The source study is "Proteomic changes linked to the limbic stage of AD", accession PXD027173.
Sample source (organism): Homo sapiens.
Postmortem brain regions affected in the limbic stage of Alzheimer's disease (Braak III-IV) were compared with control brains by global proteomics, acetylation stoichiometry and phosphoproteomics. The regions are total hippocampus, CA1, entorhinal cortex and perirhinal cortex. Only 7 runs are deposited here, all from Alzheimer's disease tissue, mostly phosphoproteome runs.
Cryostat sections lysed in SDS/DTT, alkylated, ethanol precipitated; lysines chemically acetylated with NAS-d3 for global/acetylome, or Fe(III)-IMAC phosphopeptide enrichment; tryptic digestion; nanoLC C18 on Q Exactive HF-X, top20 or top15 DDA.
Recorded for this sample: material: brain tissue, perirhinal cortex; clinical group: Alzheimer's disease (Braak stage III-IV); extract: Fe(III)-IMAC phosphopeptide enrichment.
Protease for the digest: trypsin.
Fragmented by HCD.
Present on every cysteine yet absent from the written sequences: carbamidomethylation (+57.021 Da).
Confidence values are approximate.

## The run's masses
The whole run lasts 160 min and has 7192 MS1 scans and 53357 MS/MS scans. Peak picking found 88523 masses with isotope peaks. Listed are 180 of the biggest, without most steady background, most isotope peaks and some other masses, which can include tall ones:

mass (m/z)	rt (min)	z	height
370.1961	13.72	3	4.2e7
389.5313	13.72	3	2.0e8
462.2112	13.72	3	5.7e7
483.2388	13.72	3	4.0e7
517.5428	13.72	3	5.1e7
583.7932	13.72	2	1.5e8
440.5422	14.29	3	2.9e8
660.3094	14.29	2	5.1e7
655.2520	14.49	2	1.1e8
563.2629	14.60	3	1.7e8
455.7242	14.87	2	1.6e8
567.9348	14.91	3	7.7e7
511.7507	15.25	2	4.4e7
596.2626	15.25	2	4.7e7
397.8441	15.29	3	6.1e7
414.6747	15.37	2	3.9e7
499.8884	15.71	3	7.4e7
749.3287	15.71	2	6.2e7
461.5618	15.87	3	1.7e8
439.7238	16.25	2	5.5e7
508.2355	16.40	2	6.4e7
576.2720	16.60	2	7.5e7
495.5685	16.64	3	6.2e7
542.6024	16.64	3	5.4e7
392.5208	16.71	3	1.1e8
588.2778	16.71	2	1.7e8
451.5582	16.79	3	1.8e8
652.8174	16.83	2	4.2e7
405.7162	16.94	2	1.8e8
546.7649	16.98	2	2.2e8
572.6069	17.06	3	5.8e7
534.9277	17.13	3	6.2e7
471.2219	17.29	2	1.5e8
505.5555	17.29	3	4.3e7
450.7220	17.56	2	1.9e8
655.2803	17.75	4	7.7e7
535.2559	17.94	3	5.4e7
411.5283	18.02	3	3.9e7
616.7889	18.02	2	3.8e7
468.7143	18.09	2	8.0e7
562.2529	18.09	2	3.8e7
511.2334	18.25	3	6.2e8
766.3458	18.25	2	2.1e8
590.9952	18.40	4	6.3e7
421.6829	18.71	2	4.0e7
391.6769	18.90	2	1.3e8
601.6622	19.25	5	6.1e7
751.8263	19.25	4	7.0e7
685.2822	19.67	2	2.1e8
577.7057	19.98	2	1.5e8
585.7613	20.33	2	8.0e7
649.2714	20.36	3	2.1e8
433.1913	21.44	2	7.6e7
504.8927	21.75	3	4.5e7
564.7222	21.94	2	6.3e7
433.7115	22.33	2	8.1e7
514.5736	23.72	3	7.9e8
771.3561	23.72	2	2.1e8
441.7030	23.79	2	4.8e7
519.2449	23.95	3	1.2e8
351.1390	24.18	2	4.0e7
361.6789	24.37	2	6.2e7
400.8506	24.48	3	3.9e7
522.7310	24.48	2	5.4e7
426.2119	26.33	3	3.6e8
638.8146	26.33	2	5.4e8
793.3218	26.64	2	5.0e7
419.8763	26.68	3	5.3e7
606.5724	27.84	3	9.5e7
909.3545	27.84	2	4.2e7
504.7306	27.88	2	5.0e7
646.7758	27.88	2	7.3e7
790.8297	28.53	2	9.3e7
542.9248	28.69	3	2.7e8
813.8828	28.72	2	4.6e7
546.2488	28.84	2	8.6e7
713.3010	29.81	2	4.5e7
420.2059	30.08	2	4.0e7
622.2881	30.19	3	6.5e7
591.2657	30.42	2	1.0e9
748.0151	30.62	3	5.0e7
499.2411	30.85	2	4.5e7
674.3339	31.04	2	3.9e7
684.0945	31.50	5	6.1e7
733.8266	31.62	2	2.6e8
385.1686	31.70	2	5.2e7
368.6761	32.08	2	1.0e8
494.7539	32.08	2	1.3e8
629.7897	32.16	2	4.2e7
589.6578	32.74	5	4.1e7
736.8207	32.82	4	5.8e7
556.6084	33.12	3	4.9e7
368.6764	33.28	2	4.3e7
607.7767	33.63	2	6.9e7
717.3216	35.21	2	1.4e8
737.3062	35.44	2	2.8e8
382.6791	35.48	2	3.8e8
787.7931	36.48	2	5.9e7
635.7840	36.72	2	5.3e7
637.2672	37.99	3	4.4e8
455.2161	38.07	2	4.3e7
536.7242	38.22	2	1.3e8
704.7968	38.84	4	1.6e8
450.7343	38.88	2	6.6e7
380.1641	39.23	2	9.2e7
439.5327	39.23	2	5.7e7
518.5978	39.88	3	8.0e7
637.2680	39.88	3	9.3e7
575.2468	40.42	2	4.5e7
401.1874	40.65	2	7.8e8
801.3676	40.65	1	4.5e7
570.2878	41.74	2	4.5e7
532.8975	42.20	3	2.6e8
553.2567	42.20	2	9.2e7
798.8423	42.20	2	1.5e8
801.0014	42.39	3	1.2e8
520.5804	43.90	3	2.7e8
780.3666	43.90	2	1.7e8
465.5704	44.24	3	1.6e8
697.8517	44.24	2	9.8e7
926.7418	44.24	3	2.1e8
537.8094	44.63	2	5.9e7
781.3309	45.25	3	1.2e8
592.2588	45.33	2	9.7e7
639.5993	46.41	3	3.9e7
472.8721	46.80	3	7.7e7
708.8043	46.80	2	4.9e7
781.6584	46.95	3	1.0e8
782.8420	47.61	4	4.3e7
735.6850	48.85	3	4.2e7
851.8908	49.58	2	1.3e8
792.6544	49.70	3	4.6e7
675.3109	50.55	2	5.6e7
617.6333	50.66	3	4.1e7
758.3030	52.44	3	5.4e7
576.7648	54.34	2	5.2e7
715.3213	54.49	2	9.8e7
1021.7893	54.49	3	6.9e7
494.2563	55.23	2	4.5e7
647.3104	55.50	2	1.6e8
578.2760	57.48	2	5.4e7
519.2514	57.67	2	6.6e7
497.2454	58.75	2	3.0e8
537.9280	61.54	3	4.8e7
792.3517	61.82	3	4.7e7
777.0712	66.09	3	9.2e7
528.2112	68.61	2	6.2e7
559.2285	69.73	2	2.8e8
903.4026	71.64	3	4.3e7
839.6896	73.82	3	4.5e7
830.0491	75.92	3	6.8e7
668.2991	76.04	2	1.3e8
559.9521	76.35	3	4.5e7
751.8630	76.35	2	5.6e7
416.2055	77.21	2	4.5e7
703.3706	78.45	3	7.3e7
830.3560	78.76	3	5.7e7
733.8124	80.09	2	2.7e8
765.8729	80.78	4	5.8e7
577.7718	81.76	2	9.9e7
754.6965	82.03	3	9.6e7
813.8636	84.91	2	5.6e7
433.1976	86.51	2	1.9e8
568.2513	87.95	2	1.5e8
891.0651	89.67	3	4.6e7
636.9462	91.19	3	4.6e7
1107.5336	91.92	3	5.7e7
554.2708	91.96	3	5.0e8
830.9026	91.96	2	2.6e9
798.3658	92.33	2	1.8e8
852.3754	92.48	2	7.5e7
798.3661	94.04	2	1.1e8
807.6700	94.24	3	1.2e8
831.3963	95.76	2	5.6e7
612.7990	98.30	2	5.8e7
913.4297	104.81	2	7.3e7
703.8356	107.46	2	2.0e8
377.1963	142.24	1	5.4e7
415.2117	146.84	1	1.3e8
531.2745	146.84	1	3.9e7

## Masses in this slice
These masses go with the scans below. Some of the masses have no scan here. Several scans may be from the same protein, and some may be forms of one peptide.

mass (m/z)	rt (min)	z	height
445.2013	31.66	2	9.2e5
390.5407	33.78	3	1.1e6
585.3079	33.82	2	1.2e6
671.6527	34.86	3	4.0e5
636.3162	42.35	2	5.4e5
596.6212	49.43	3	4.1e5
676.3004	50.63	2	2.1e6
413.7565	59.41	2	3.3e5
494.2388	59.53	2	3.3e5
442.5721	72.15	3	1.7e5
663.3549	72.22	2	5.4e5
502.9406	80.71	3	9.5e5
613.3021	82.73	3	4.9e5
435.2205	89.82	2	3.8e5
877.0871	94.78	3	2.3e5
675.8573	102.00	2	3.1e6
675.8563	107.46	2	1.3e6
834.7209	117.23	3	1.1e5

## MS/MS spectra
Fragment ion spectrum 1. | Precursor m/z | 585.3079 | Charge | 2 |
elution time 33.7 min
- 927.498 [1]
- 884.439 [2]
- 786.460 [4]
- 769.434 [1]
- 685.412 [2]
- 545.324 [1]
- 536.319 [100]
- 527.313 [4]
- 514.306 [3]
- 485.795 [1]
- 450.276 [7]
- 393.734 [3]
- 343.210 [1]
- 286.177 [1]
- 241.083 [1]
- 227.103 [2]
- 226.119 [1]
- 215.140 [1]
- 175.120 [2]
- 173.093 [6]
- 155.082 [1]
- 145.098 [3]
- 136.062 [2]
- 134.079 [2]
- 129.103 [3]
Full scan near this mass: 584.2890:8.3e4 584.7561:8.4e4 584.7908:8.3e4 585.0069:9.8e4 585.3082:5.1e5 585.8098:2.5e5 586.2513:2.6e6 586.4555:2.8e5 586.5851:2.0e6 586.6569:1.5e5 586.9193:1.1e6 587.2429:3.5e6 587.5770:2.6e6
Putative IDs:
#1 TAITT[Phospho]ASIRR (0.75)
#2 TAITTAS[Phospho]IRR (0.20)
From: Hyccin 2 (HYCC2, Q8IXS8)
Matched peaks (best match):
536.319  p-H3PO4++
450.276  y8-H3PO4++
173.093  b2
786.460  y7-H3PO4
514.306  y4-NH3
145.098  a2
393.734  y7-H3PO4++
175.120  y1
884.439  y7
685.412  y6-H3PO4
485.795  y9-H3PO4++
286.177  b3
343.210  y6-H3PO4++
215.140  internal IT
155.082  b2-H2O

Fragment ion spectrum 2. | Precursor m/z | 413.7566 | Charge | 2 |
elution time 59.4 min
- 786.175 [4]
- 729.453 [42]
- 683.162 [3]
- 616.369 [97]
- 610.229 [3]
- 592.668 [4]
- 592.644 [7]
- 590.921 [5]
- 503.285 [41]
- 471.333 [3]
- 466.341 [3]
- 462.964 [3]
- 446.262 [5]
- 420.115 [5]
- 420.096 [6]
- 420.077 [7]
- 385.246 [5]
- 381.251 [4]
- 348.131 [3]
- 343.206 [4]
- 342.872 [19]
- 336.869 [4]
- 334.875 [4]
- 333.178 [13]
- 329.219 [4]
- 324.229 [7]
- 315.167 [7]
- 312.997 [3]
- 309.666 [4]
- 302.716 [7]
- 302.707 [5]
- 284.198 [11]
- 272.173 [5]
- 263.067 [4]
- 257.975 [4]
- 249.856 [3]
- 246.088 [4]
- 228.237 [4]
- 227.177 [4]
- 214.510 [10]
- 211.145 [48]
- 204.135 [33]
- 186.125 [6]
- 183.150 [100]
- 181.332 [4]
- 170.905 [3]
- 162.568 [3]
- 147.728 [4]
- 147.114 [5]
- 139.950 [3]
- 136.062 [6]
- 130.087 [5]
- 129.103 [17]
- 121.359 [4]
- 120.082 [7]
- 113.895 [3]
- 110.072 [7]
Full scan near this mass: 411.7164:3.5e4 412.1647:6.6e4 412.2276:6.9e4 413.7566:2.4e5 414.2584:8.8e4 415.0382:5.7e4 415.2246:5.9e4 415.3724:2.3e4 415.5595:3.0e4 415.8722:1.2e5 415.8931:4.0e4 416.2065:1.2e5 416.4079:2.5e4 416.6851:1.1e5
Putative IDs:
#1 PLLGLEGK (0.99)
From: ARF GTPase-activating protein GIT1 (GIT1, Q9Y2X7)
Matched peaks:
183.150  a2
616.369  y6
211.145  b2
729.453  y7
503.285  y5
204.135  y2
129.103  y1-H2O
333.178  y3
284.198  internal LLG
315.167  y3-H2O
324.229  b3
186.125  y2-H2O
147.114  y1
446.262  y4
130.087  y1-NH3
227.177  internal LL
381.251  b4

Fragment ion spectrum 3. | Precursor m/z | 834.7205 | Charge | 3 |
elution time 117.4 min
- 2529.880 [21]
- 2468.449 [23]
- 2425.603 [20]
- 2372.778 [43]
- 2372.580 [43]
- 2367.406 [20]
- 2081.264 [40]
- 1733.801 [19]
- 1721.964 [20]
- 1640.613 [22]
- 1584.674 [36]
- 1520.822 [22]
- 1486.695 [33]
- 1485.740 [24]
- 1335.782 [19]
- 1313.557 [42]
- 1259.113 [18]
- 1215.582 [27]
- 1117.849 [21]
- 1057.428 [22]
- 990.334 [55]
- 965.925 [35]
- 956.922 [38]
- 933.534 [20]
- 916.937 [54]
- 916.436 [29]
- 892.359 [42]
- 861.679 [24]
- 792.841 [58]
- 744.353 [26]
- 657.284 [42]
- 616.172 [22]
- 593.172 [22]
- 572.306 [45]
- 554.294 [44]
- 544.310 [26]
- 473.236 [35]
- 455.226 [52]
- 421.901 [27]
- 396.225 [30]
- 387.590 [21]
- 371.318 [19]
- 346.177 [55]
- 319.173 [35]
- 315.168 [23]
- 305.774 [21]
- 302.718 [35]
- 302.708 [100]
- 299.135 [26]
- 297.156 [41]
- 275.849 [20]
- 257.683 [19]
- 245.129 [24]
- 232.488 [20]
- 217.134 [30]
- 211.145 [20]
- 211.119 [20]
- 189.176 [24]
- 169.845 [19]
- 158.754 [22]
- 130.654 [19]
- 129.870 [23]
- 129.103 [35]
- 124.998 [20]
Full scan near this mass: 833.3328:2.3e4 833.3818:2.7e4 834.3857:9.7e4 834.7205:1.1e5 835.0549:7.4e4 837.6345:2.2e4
Putative IDs:
#1 GVSASAVPFTPSSPLLSCS[Phospho]QEGSR as its M+1 isotope (0.70)
#2 GVSASAVPFTPSSPLLS[Phospho]CSQEGSR as its M+1 isotope (0.15)
From: ARF GTPase-activating protein GIT1 (GIT1, Q9Y2X7)
Matched peaks (best match):
792.841  y14++
346.177  internal PFT
990.334  y8
916.937  y17-H3PO4++ 13C
455.226  b6-H2O
572.306  b7
554.294  b7-H2O
1313.557  y11
657.284  y11++
892.359  y8-H3PO4
297.156  b4-H2O
956.922  y17-NH3++
1584.674  y14
129.103  a2
319.173  y3
473.236  b6
1486.695  y14-H3PO4
916.436  y17-H3PO4++
1215.582  y11-H3PO4
544.310  a7
315.168  b4

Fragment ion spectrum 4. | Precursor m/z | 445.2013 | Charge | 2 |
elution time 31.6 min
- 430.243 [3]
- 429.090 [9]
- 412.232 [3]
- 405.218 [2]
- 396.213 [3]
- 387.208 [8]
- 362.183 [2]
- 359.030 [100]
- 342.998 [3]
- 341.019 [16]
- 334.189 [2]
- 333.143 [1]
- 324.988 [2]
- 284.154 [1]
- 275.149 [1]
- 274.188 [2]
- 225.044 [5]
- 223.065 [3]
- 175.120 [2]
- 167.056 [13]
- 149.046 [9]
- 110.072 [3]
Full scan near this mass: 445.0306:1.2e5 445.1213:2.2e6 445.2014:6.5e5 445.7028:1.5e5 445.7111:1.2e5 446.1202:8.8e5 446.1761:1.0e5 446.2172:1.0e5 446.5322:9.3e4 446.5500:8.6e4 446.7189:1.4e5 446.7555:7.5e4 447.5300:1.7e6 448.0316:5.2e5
Putative IDs:
#1 [Gln->pyro-Glu]-QLHS[Phospho]SVR (0.55)
#2 [Gln->pyro-Glu]-QLHSS[Phospho]VR (0.35)
From: ARF GTPase-activating protein GIT1 (GIT1, Q9Y2X7) (or a close relative)
Matched peaks (best match):
110.072  H immonium
430.243  y4-H3PO4
396.213  p-H3PO4++
362.183  b3
274.188  y2
175.120  y1
334.189  a3
333.143  y5++
284.154  y5-H3PO4++

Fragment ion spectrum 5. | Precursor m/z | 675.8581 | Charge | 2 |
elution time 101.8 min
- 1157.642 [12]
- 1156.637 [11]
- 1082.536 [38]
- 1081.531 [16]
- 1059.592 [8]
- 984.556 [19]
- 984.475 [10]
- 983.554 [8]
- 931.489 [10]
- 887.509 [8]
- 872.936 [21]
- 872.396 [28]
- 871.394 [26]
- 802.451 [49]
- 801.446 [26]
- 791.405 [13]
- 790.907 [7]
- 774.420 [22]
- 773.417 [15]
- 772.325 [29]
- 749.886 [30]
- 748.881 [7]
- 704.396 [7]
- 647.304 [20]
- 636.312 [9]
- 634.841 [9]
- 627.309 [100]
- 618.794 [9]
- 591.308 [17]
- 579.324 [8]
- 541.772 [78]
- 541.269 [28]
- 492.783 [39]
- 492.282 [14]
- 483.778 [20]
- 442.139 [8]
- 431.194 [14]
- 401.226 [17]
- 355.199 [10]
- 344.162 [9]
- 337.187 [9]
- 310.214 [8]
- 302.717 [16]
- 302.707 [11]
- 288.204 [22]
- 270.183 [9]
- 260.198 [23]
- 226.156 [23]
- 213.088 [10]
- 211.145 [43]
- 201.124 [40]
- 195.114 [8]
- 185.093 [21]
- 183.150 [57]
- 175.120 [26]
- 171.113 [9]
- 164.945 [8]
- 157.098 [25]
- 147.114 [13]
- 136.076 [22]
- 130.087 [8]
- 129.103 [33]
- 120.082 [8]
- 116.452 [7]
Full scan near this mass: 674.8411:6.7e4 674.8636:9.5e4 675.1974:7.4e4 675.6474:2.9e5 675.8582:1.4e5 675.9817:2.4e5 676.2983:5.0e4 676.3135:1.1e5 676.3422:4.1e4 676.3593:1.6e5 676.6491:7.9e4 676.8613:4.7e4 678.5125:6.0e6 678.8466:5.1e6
Putative IDs:
#1 LGVPIVT[Phospho]DSTLR (0.85)
#2 LGVPIVTDS[Phospho]TLR (0.10)
From: Syntaxin-binding protein 1 (STXBP1, P61764)
Matched peaks (best match):
772.325  y6
541.269  y9++
872.396  y7 13C
175.120  y1
871.394  y7
288.204  y2
591.308  y5
1081.531  y9
773.417  y7-H3PO4
492.282  y9-H3PO4++
984.475  y8
270.183  b3
171.113  b2
983.554  y9-H3PO4

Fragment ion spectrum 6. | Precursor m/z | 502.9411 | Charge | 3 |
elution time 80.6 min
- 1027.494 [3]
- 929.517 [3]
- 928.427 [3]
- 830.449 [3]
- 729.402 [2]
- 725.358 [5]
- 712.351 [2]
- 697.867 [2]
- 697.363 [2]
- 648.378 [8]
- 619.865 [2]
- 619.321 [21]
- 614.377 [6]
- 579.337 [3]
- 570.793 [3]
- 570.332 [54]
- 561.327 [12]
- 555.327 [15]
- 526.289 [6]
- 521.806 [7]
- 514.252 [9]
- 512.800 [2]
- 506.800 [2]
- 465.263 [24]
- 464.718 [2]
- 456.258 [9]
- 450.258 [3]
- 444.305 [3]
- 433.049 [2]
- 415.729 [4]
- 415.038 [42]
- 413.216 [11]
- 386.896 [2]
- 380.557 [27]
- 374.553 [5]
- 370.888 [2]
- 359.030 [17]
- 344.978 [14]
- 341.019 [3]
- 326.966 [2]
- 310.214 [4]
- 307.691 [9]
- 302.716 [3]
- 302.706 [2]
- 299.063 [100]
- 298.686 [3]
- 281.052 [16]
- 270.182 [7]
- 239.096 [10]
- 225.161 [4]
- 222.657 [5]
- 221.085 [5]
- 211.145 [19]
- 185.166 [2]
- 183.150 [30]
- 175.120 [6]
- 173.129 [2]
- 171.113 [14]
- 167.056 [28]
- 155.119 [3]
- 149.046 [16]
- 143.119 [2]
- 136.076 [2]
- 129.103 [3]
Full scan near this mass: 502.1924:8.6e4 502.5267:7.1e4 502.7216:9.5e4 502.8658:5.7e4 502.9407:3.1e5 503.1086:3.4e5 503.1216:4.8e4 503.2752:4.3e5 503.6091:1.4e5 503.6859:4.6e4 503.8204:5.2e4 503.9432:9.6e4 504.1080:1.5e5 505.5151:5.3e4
Compared with scan 5, the neutral mass is about 156.10 Da heavier. Recurring here: that scan's b2, b3 and y1. Moved by the same mass, divided by the ion's charge: that scan's y2 to 444.305 (y3 here), y6 to 928.427 (y7 here), y7 to 1027.494 (y8 here), y9++ to 619.321 (y10++ here).
Putative IDs:
#1 LGVPIVTDS[Phospho]TLRR (0.55)
#2 LGVPIVTDST[Phospho]LRR (0.40)
From: Syntaxin-binding protein 1 (STXBP1, P61764)
Matched peaks (best match):
570.332  y10-H3PO4++
465.263  y8-H3PO4++
619.321  y10++
171.113  b2
413.216  y10+++
307.691  y5-H3PO4++
514.252  y8++
648.378  y12-H3PO4++
270.182  b3
521.806  y9-H3PO4++
526.289  internal PIVTD
175.120  y1
614.377  y5-H3PO4
222.657  y3++
415.729  y7-H3PO4++
310.214  internal VPI
929.517  y8-H3PO4
830.449  y7-H3PO4
444.305  y3
928.427  y7
570.793  y9++
1027.494  y8
697.867  y12++ 13C
464.718  y7++
619.865  y11-H3PO4++
712.351  y5
143.119  a2
729.402  y6-H3PO4
697.363  y12++

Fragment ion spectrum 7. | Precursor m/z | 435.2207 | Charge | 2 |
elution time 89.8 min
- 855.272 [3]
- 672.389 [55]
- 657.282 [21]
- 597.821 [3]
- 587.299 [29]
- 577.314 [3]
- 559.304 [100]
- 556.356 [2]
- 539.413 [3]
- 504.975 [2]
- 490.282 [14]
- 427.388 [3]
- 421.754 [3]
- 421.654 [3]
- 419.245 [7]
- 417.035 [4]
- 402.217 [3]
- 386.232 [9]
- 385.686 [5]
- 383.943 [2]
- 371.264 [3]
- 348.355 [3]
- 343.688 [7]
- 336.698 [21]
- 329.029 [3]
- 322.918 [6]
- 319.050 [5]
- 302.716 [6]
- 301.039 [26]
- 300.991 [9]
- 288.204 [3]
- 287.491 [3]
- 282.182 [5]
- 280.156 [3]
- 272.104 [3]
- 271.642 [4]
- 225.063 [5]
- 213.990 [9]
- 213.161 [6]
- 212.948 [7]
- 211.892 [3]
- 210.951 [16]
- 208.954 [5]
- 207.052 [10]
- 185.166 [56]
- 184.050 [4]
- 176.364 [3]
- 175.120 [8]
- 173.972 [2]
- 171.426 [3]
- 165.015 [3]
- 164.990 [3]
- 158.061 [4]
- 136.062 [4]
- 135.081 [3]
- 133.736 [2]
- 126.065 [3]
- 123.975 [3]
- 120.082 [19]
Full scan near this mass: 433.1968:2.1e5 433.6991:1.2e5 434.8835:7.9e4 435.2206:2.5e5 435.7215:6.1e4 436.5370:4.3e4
Putative IDs:
#1 VLS[Phospho]AMIR (0.99)
From: 5-hydroxymethyl-dUMP N-hydrolase (DNPH1, O43598)
Matched peaks:
559.304  y5-H3PO4
185.166  a2
672.389  y6-H3PO4
336.698  y6-H3PO4++
657.282  y5
490.282  y4
386.232  p-H3PO4++
175.120  y1
419.245  y3
213.161  b2
385.686  y6++
282.182  b3-H3PO4
288.204  y2
402.217  y3-NH3
280.156  y5-H3PO4++

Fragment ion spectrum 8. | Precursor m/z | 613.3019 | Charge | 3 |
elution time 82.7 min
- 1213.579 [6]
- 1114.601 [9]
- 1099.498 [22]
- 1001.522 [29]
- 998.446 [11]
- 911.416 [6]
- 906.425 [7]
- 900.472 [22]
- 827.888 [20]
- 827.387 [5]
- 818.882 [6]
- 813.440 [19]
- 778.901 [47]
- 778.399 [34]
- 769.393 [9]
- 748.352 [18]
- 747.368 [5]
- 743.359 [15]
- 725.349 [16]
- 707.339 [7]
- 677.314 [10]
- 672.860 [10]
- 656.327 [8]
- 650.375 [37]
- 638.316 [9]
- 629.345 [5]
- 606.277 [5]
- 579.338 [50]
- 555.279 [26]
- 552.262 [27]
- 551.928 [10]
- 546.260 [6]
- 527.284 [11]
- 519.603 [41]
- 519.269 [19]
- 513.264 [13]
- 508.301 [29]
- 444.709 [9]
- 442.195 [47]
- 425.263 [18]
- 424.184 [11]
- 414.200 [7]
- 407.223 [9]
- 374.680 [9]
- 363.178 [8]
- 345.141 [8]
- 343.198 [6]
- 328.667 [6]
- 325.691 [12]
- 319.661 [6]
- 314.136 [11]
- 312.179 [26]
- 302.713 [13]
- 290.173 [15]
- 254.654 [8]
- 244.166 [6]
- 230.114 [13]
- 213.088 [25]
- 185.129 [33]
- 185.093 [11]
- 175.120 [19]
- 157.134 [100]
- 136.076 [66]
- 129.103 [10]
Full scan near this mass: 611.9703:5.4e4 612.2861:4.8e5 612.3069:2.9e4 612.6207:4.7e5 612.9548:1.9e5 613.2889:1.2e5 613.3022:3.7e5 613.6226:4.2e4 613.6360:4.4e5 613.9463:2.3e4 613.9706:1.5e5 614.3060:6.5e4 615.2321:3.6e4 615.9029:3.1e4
Putative IDs:
#1 ALPDTQITSYAAT[Phospho]LHR (0.99)
From: Hyccin 2 (HYCC2, Q8IXS8)
Matched peaks:
157.134  a2
136.076  Y immonium
579.338  y5-H3PO4
778.901  y14-H3PO4++ 13C
442.195  internal PDTQ
650.375  y6-H3PO4
778.399  y14-H3PO4++
185.129  b2
1001.522  y9-H3PO4
508.301  y4-H3PO4
555.279  internal PDTQI
312.179  y2
213.088  internal PD
1099.498  y9
900.472  y8-H3PO4
175.120  y1
813.440  y7-H3PO4
748.352  y6
425.263  y3
290.173  y5-H3PO4++
230.114  internal TQ
325.691  y6-H3PO4++
998.446  y8
314.136  internal PDT
185.093  internal PD-CO
551.928  y14+++
677.314  y5
407.223  y7-H3PO4++
1114.601  y10-H3PO4
374.680  y6++
254.654  y4-H3PO4++
656.327  internal PDTQIT
345.141  internal DTQ
911.416  y7
343.198  internal TQI
818.882  y14-NH3++
827.387  y14++
606.277  y4

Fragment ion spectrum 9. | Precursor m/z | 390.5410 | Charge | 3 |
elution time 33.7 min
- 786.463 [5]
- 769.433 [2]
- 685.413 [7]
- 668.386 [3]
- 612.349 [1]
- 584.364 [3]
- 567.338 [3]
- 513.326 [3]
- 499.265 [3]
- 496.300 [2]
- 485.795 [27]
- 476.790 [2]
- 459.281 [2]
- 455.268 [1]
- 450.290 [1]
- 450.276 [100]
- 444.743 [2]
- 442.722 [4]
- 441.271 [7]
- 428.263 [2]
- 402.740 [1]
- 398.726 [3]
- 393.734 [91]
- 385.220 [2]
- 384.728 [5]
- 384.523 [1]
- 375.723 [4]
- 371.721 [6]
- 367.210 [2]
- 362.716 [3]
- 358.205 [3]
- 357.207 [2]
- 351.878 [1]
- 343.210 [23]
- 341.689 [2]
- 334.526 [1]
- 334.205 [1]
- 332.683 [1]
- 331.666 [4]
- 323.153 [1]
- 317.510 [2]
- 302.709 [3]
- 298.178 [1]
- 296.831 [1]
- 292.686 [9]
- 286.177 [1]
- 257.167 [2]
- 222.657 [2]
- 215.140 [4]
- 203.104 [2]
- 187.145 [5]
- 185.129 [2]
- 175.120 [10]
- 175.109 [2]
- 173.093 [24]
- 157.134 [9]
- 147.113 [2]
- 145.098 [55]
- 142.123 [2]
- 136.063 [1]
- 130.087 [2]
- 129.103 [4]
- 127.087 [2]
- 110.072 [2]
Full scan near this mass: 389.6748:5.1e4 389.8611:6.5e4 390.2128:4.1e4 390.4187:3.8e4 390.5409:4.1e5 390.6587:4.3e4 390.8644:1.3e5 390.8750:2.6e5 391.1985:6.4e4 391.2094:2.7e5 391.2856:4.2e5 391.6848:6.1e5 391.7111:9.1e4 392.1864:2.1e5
Putative IDs:
#1 TAITTAS[Phospho]IRR (0.99)
From: Hyccin 2 (HYCC2, Q8IXS8)
Matched peaks:
450.276  y8-H3PO4++
393.734  y7-H3PO4++
145.098  a2
485.795  y9-H3PO4++
173.093  b2
343.210  y6-H3PO4++
175.120  y1
157.134  internal AI-CO
292.686  y5-H3PO4++
685.413  y6-H3PO4
187.145  internal IT-CO
786.463  y7-H3PO4
215.140  internal IT
442.722  y7++
584.364  y5-H3PO4
499.265  y8++
513.326  y4-H3PO4
203.104  internal TT
175.109  internal TT-CO
222.657  y3++
185.129  internal AI
257.167  y4-H3PO4++
286.177  b3

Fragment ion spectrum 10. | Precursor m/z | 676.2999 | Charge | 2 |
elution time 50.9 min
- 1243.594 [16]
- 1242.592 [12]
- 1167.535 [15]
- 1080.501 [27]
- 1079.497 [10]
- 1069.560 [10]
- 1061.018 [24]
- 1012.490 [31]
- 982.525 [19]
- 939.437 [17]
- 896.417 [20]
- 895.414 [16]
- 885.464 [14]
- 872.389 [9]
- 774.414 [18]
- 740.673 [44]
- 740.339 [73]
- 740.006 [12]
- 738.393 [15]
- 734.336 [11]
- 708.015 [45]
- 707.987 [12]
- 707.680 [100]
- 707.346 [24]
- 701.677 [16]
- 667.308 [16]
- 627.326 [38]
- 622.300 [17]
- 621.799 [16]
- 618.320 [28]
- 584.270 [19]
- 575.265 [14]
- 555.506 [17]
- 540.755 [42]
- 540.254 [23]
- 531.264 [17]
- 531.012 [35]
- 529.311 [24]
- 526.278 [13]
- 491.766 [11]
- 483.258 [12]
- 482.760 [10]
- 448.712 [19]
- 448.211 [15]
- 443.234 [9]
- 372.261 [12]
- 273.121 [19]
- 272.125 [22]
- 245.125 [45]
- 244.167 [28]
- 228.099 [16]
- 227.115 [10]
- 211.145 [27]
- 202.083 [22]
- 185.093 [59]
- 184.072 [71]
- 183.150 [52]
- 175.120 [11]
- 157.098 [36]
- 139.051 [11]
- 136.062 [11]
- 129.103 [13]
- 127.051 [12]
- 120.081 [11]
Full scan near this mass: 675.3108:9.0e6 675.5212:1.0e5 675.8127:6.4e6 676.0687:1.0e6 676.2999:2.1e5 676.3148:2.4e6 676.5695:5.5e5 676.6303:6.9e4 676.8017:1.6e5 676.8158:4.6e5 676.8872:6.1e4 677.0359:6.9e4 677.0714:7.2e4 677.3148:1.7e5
Putative IDs:
#1 SSASFS[Phospho]TTAVSAR (0.50)
From: Syntaxin-binding protein 1 (STXBP1, P61764), if the peptide is right
Matched peaks:
774.414  y8-H3PO4
228.099  b3-H2O
120.081  F immonium
175.120  y1
1079.497  b12-H3PO4
872.389  y8

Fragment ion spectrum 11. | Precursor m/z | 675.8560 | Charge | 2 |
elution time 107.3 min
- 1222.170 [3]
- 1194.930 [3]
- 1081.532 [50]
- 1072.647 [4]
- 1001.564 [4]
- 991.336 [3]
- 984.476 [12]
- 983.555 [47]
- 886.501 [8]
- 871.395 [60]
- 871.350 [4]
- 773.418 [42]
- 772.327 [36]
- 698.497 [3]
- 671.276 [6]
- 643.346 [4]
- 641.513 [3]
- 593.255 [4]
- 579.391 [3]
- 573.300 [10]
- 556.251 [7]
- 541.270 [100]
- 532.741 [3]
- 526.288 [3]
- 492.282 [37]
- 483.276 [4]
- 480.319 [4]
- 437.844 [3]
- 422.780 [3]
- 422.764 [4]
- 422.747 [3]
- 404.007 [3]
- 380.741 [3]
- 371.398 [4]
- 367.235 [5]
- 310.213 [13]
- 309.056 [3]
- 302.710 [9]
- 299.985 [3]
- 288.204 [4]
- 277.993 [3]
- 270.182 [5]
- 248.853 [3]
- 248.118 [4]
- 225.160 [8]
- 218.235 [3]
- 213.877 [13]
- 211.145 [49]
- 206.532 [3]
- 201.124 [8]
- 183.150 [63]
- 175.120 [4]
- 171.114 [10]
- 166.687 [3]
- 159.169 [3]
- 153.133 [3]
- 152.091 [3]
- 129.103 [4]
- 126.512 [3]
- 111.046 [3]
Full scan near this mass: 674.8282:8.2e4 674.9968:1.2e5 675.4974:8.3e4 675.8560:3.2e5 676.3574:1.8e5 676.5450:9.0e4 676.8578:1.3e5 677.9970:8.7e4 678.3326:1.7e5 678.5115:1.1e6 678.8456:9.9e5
Same precursor as scan 5, but 6 min later. A modification may sit on another residue here, which would move the fragments between the two sites. The peaks in common include that scan's b3, y1, y2, y6, y7, y8, y9 and y9++.
Putative IDs:
#1 LGVPIVTDS[Phospho]TLR (0.60)
#2 LGVPIVTDST[Phospho]LR (0.40)
From: Syntaxin-binding protein 1 (STXBP1, P61764)
Matched peaks (best match):
541.270  y9++
183.150  internal PI-CO
871.395  y7
1081.532  y9
211.145  internal PI
983.555  y9-H3PO4
773.418  y7-H3PO4
492.282  y9-H3PO4++
772.327  y6
310.213  internal VPI
984.476  y8
573.300  y5-H3PO4
171.114  b2
886.501  y8-H3PO4
201.124  internal VT
556.251  y4
671.276  y5
367.235  b4
270.182  b3
480.319  b5
288.204  y2
175.120  y1
579.391  b6
526.288  internal PIVTD

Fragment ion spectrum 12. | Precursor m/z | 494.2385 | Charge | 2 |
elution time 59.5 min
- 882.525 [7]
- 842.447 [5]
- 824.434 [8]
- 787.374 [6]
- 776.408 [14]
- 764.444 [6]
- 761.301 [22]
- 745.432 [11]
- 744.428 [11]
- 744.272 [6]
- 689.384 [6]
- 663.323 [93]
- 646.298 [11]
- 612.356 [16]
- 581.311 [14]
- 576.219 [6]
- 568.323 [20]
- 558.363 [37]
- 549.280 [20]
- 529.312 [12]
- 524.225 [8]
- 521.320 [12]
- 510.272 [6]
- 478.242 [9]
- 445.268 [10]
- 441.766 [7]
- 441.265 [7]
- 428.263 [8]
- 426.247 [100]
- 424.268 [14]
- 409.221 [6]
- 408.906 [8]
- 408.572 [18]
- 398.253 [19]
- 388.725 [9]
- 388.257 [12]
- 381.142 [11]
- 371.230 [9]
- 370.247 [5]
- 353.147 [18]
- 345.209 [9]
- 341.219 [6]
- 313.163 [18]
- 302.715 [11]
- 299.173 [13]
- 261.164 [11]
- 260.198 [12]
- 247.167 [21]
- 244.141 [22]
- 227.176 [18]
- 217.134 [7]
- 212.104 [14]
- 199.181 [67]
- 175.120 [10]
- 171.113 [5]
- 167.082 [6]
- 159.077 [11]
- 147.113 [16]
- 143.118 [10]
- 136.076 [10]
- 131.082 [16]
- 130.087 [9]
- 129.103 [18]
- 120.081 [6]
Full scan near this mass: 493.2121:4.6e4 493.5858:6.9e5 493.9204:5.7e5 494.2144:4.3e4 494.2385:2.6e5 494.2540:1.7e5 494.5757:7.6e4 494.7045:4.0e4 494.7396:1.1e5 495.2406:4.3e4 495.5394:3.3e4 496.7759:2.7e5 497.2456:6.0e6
Putative IDs:
#1 LLNAS[Phospho]AYR (0.99)
From: ARF GTPase-activating protein GIT1 (GIT1, Q9Y2X7)
Matched peaks:
663.323  y6-H3PO4
199.181  a2
761.301  y6
549.280  y5-H3PO4
227.176  b2
776.408  y7-H3PO4
299.173  internal LNA
175.120  y1
136.076  Y immonium
478.242  y4-H3PO4
744.272  y6-NH3
341.219  b3
576.219  y4
409.221  y3

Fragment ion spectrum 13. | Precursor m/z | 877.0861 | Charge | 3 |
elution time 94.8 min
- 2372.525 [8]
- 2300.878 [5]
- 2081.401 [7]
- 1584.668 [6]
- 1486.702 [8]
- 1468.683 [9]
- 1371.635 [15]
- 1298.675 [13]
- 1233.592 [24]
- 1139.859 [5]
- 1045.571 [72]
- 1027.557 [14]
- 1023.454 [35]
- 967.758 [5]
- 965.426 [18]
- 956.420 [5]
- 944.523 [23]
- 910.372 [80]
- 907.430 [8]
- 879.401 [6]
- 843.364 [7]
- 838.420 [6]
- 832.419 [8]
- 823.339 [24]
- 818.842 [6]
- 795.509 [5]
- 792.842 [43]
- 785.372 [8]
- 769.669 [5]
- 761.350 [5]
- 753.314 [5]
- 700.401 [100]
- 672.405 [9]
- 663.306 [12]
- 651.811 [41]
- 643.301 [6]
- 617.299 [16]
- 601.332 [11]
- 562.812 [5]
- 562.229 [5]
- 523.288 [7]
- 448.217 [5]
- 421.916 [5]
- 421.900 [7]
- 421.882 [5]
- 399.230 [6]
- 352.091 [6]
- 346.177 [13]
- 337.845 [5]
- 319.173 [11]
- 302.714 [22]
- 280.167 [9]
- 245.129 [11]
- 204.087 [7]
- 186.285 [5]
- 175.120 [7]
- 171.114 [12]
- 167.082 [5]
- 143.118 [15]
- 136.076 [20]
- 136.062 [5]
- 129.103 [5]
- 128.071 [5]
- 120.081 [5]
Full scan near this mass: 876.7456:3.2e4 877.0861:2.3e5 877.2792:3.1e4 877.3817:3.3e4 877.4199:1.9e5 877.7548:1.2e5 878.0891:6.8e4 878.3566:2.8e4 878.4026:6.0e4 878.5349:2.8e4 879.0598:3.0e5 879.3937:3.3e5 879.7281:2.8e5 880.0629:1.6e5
Putative IDs:
#1 KGVSASAVPFTPSS[Phospho]PLLSCSQEGSR (0.95)
#2 KGVSASAVPFTPS[Phospho]SPLLSCSQEGSR (0.05)
From: ARF GTPase-activating protein GIT1 (GIT1, Q9Y2X7)
Matched peaks (best match):
700.401  b8
910.372  y8
1045.571  b11
792.842  y14++
651.811  y12-H3PO4++
1023.454  y9
823.339  y7
1233.592  y11
944.523  b10
965.426  y17++
617.299  y11++
143.118  internal AV-CO
1027.557  b11-H2O
346.177  internal PFT
1298.675  b14-H3PO4
663.306  y6
171.114  internal AV
245.129  internal PF
601.332  b7
319.173  y3
672.405  a8
1486.702  y14-H3PO4
843.364  y15++
523.288  b11++
175.120  y1
352.091  internal PSS[Phospho]
399.230  b9++
1584.668  y14
448.217  y4
562.229  internal PSS[Phospho]PL
956.420  y17-H2O++
120.081  F immonium
562.812  b12-H2O++

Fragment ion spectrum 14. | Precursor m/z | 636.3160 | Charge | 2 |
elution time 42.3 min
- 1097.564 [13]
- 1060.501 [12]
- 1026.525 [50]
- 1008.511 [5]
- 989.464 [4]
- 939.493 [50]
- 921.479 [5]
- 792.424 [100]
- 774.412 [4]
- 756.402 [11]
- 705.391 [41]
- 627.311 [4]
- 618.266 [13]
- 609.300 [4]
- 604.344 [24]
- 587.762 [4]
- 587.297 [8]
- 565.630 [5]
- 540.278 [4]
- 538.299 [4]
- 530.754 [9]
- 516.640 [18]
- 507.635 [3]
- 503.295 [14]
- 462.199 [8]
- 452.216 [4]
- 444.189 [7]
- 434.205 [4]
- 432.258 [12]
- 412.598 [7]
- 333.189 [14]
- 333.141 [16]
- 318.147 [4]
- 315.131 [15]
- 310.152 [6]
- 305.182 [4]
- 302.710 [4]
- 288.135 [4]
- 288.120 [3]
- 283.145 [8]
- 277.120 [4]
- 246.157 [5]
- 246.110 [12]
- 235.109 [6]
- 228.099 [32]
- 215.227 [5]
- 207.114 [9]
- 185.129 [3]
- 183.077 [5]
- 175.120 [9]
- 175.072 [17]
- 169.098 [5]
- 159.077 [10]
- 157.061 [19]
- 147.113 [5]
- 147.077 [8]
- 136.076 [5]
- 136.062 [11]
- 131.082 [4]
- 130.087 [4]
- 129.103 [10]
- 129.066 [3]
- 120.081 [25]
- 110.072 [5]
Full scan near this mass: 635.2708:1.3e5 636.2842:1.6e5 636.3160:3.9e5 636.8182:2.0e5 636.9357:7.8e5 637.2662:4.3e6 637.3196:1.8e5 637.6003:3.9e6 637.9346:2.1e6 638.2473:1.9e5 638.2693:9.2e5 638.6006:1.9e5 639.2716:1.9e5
Putative IDs:
#1 SSASFSTTAVSAR (0.99)
From: Syntaxin-binding protein 1 (STXBP1, P61764)
Matched peaks:
792.424  y8
939.493  y9
1026.525  y10
705.391  y7
228.099  b3-H2O
120.081  F immonium
604.344  y6
157.061  b2-H2O
175.072  b2
333.141  b4
315.131  b4-H2O
333.189  y3
503.295  y5
1097.564  y11
432.258  y4
246.110  b3
159.077  internal SA
207.114  internal SF-CO
175.120  y1
147.077  a2
462.199  b5-H2O
235.109  internal SF
921.479  y9-H2O
1008.511  y10-H2O
246.157  y2
540.278  y11-H2O++
774.412  y8-H2O
131.082  internal SA-CO
627.311  p-H2O++

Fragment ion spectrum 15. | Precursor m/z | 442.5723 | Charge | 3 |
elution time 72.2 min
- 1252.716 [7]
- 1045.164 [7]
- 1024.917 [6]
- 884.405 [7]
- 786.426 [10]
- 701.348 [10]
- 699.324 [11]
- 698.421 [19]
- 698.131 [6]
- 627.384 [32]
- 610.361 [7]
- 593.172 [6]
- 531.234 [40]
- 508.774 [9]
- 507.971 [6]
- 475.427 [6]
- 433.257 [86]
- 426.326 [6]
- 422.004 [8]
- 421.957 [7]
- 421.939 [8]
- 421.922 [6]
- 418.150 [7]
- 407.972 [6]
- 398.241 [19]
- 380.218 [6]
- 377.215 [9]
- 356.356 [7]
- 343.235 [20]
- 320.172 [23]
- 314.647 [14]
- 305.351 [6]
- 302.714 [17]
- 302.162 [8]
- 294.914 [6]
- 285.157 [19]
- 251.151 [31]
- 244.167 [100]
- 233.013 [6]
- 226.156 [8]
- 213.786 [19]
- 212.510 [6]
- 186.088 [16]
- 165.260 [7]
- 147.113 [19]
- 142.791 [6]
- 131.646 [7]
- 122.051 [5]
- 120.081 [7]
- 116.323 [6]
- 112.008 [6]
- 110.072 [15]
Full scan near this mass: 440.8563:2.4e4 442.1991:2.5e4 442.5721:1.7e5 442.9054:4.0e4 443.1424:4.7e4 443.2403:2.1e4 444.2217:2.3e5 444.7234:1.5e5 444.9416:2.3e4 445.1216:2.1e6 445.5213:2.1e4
Putative IDs:
#1 HLS[Phospho]LPAGQVVPK (0.99)
From: Hyccin 2 (HYCC2, Q8IXS8)
Matched peaks:
244.167  y2
433.257  b4-H3PO4
531.234  b4
627.384  y6
251.151  b2
320.172  b3-H3PO4
343.235  y3
698.421  y7
398.241  y8++
285.157  internal GQV
147.113  y1
186.088  internal GQ
110.072  H immonium
314.647  b5++
699.324  b6
786.426  b8-H3PO4
226.156  y2-H2O
418.150  b3
610.361  y6-NH3
884.405  b8

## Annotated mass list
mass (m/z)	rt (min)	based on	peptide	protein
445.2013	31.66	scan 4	[Gln->pyro-Glu]-QLHS[Phospho]SVR (site uncertain)	GIT1 (or a close relative)
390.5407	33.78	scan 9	TAITTAS[Phospho]IRR	HYCC2
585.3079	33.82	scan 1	TAITT[Phospho]ASIRR (site uncertain)	HYCC2
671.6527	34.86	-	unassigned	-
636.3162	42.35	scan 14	SSASFSTTAVSAR	STXBP1
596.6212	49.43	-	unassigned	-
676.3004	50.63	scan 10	SSASFS[Phospho]TTAVSAR (only a guess)	STXBP1, if the peptide is right
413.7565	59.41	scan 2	PLLGLEGK	GIT1
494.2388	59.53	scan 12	LLNAS[Phospho]AYR	GIT1
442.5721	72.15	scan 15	HLS[Phospho]LPAGQVVPK	HYCC2
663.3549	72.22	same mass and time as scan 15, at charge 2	HLS[Phospho]LPAGQVVPK	HYCC2
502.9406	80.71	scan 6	LGVPIVTDS[Phospho]TLRR (site uncertain)	STXBP1
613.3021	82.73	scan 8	ALPDTQITSYAAT[Phospho]LHR	HYCC2
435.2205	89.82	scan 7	VLS[Phospho]AMIR	DNPH1
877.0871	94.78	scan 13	KGVSASAVPFTPSS[Phospho]PLLSCSQEGSR (site uncertain)	GIT1
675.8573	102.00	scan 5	LGVPIVT[Phospho]DSTLR (site uncertain)	STXBP1
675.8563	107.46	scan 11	LGVPIVTDS[Phospho]TLR (site uncertain)	STXBP1
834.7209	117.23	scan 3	GVSASAVPFTPSSPLLSCS[Phospho]QEGSR as its M+1 isotope (site uncertain)	GIT1

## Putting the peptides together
- Scans 1, 8, 9 and 15: 3 peptides of Hyccin 2 (HYCC2, Q8IXS8). These scans cover residues 18-33, 315-324 and 428-439 of its 530 residues.
- Scans 2, 3, 4, 12 and 13: 5 peptides of ARF GTPase-activating protein GIT1 (GIT1, Q9Y2X7). These scans cover residues 136-142, 558-582, 606-613 and 704-711 of its 761 residues. 1 of the peptides could also come from a close relative.
- Scans 5, 6, 11 and 14: 3 peptides of Syntaxin-binding protein 1 (STXBP1, P61764). These scans cover residues 446-458 and 506-518 of its 594 residues. Scan 10 may belong here too.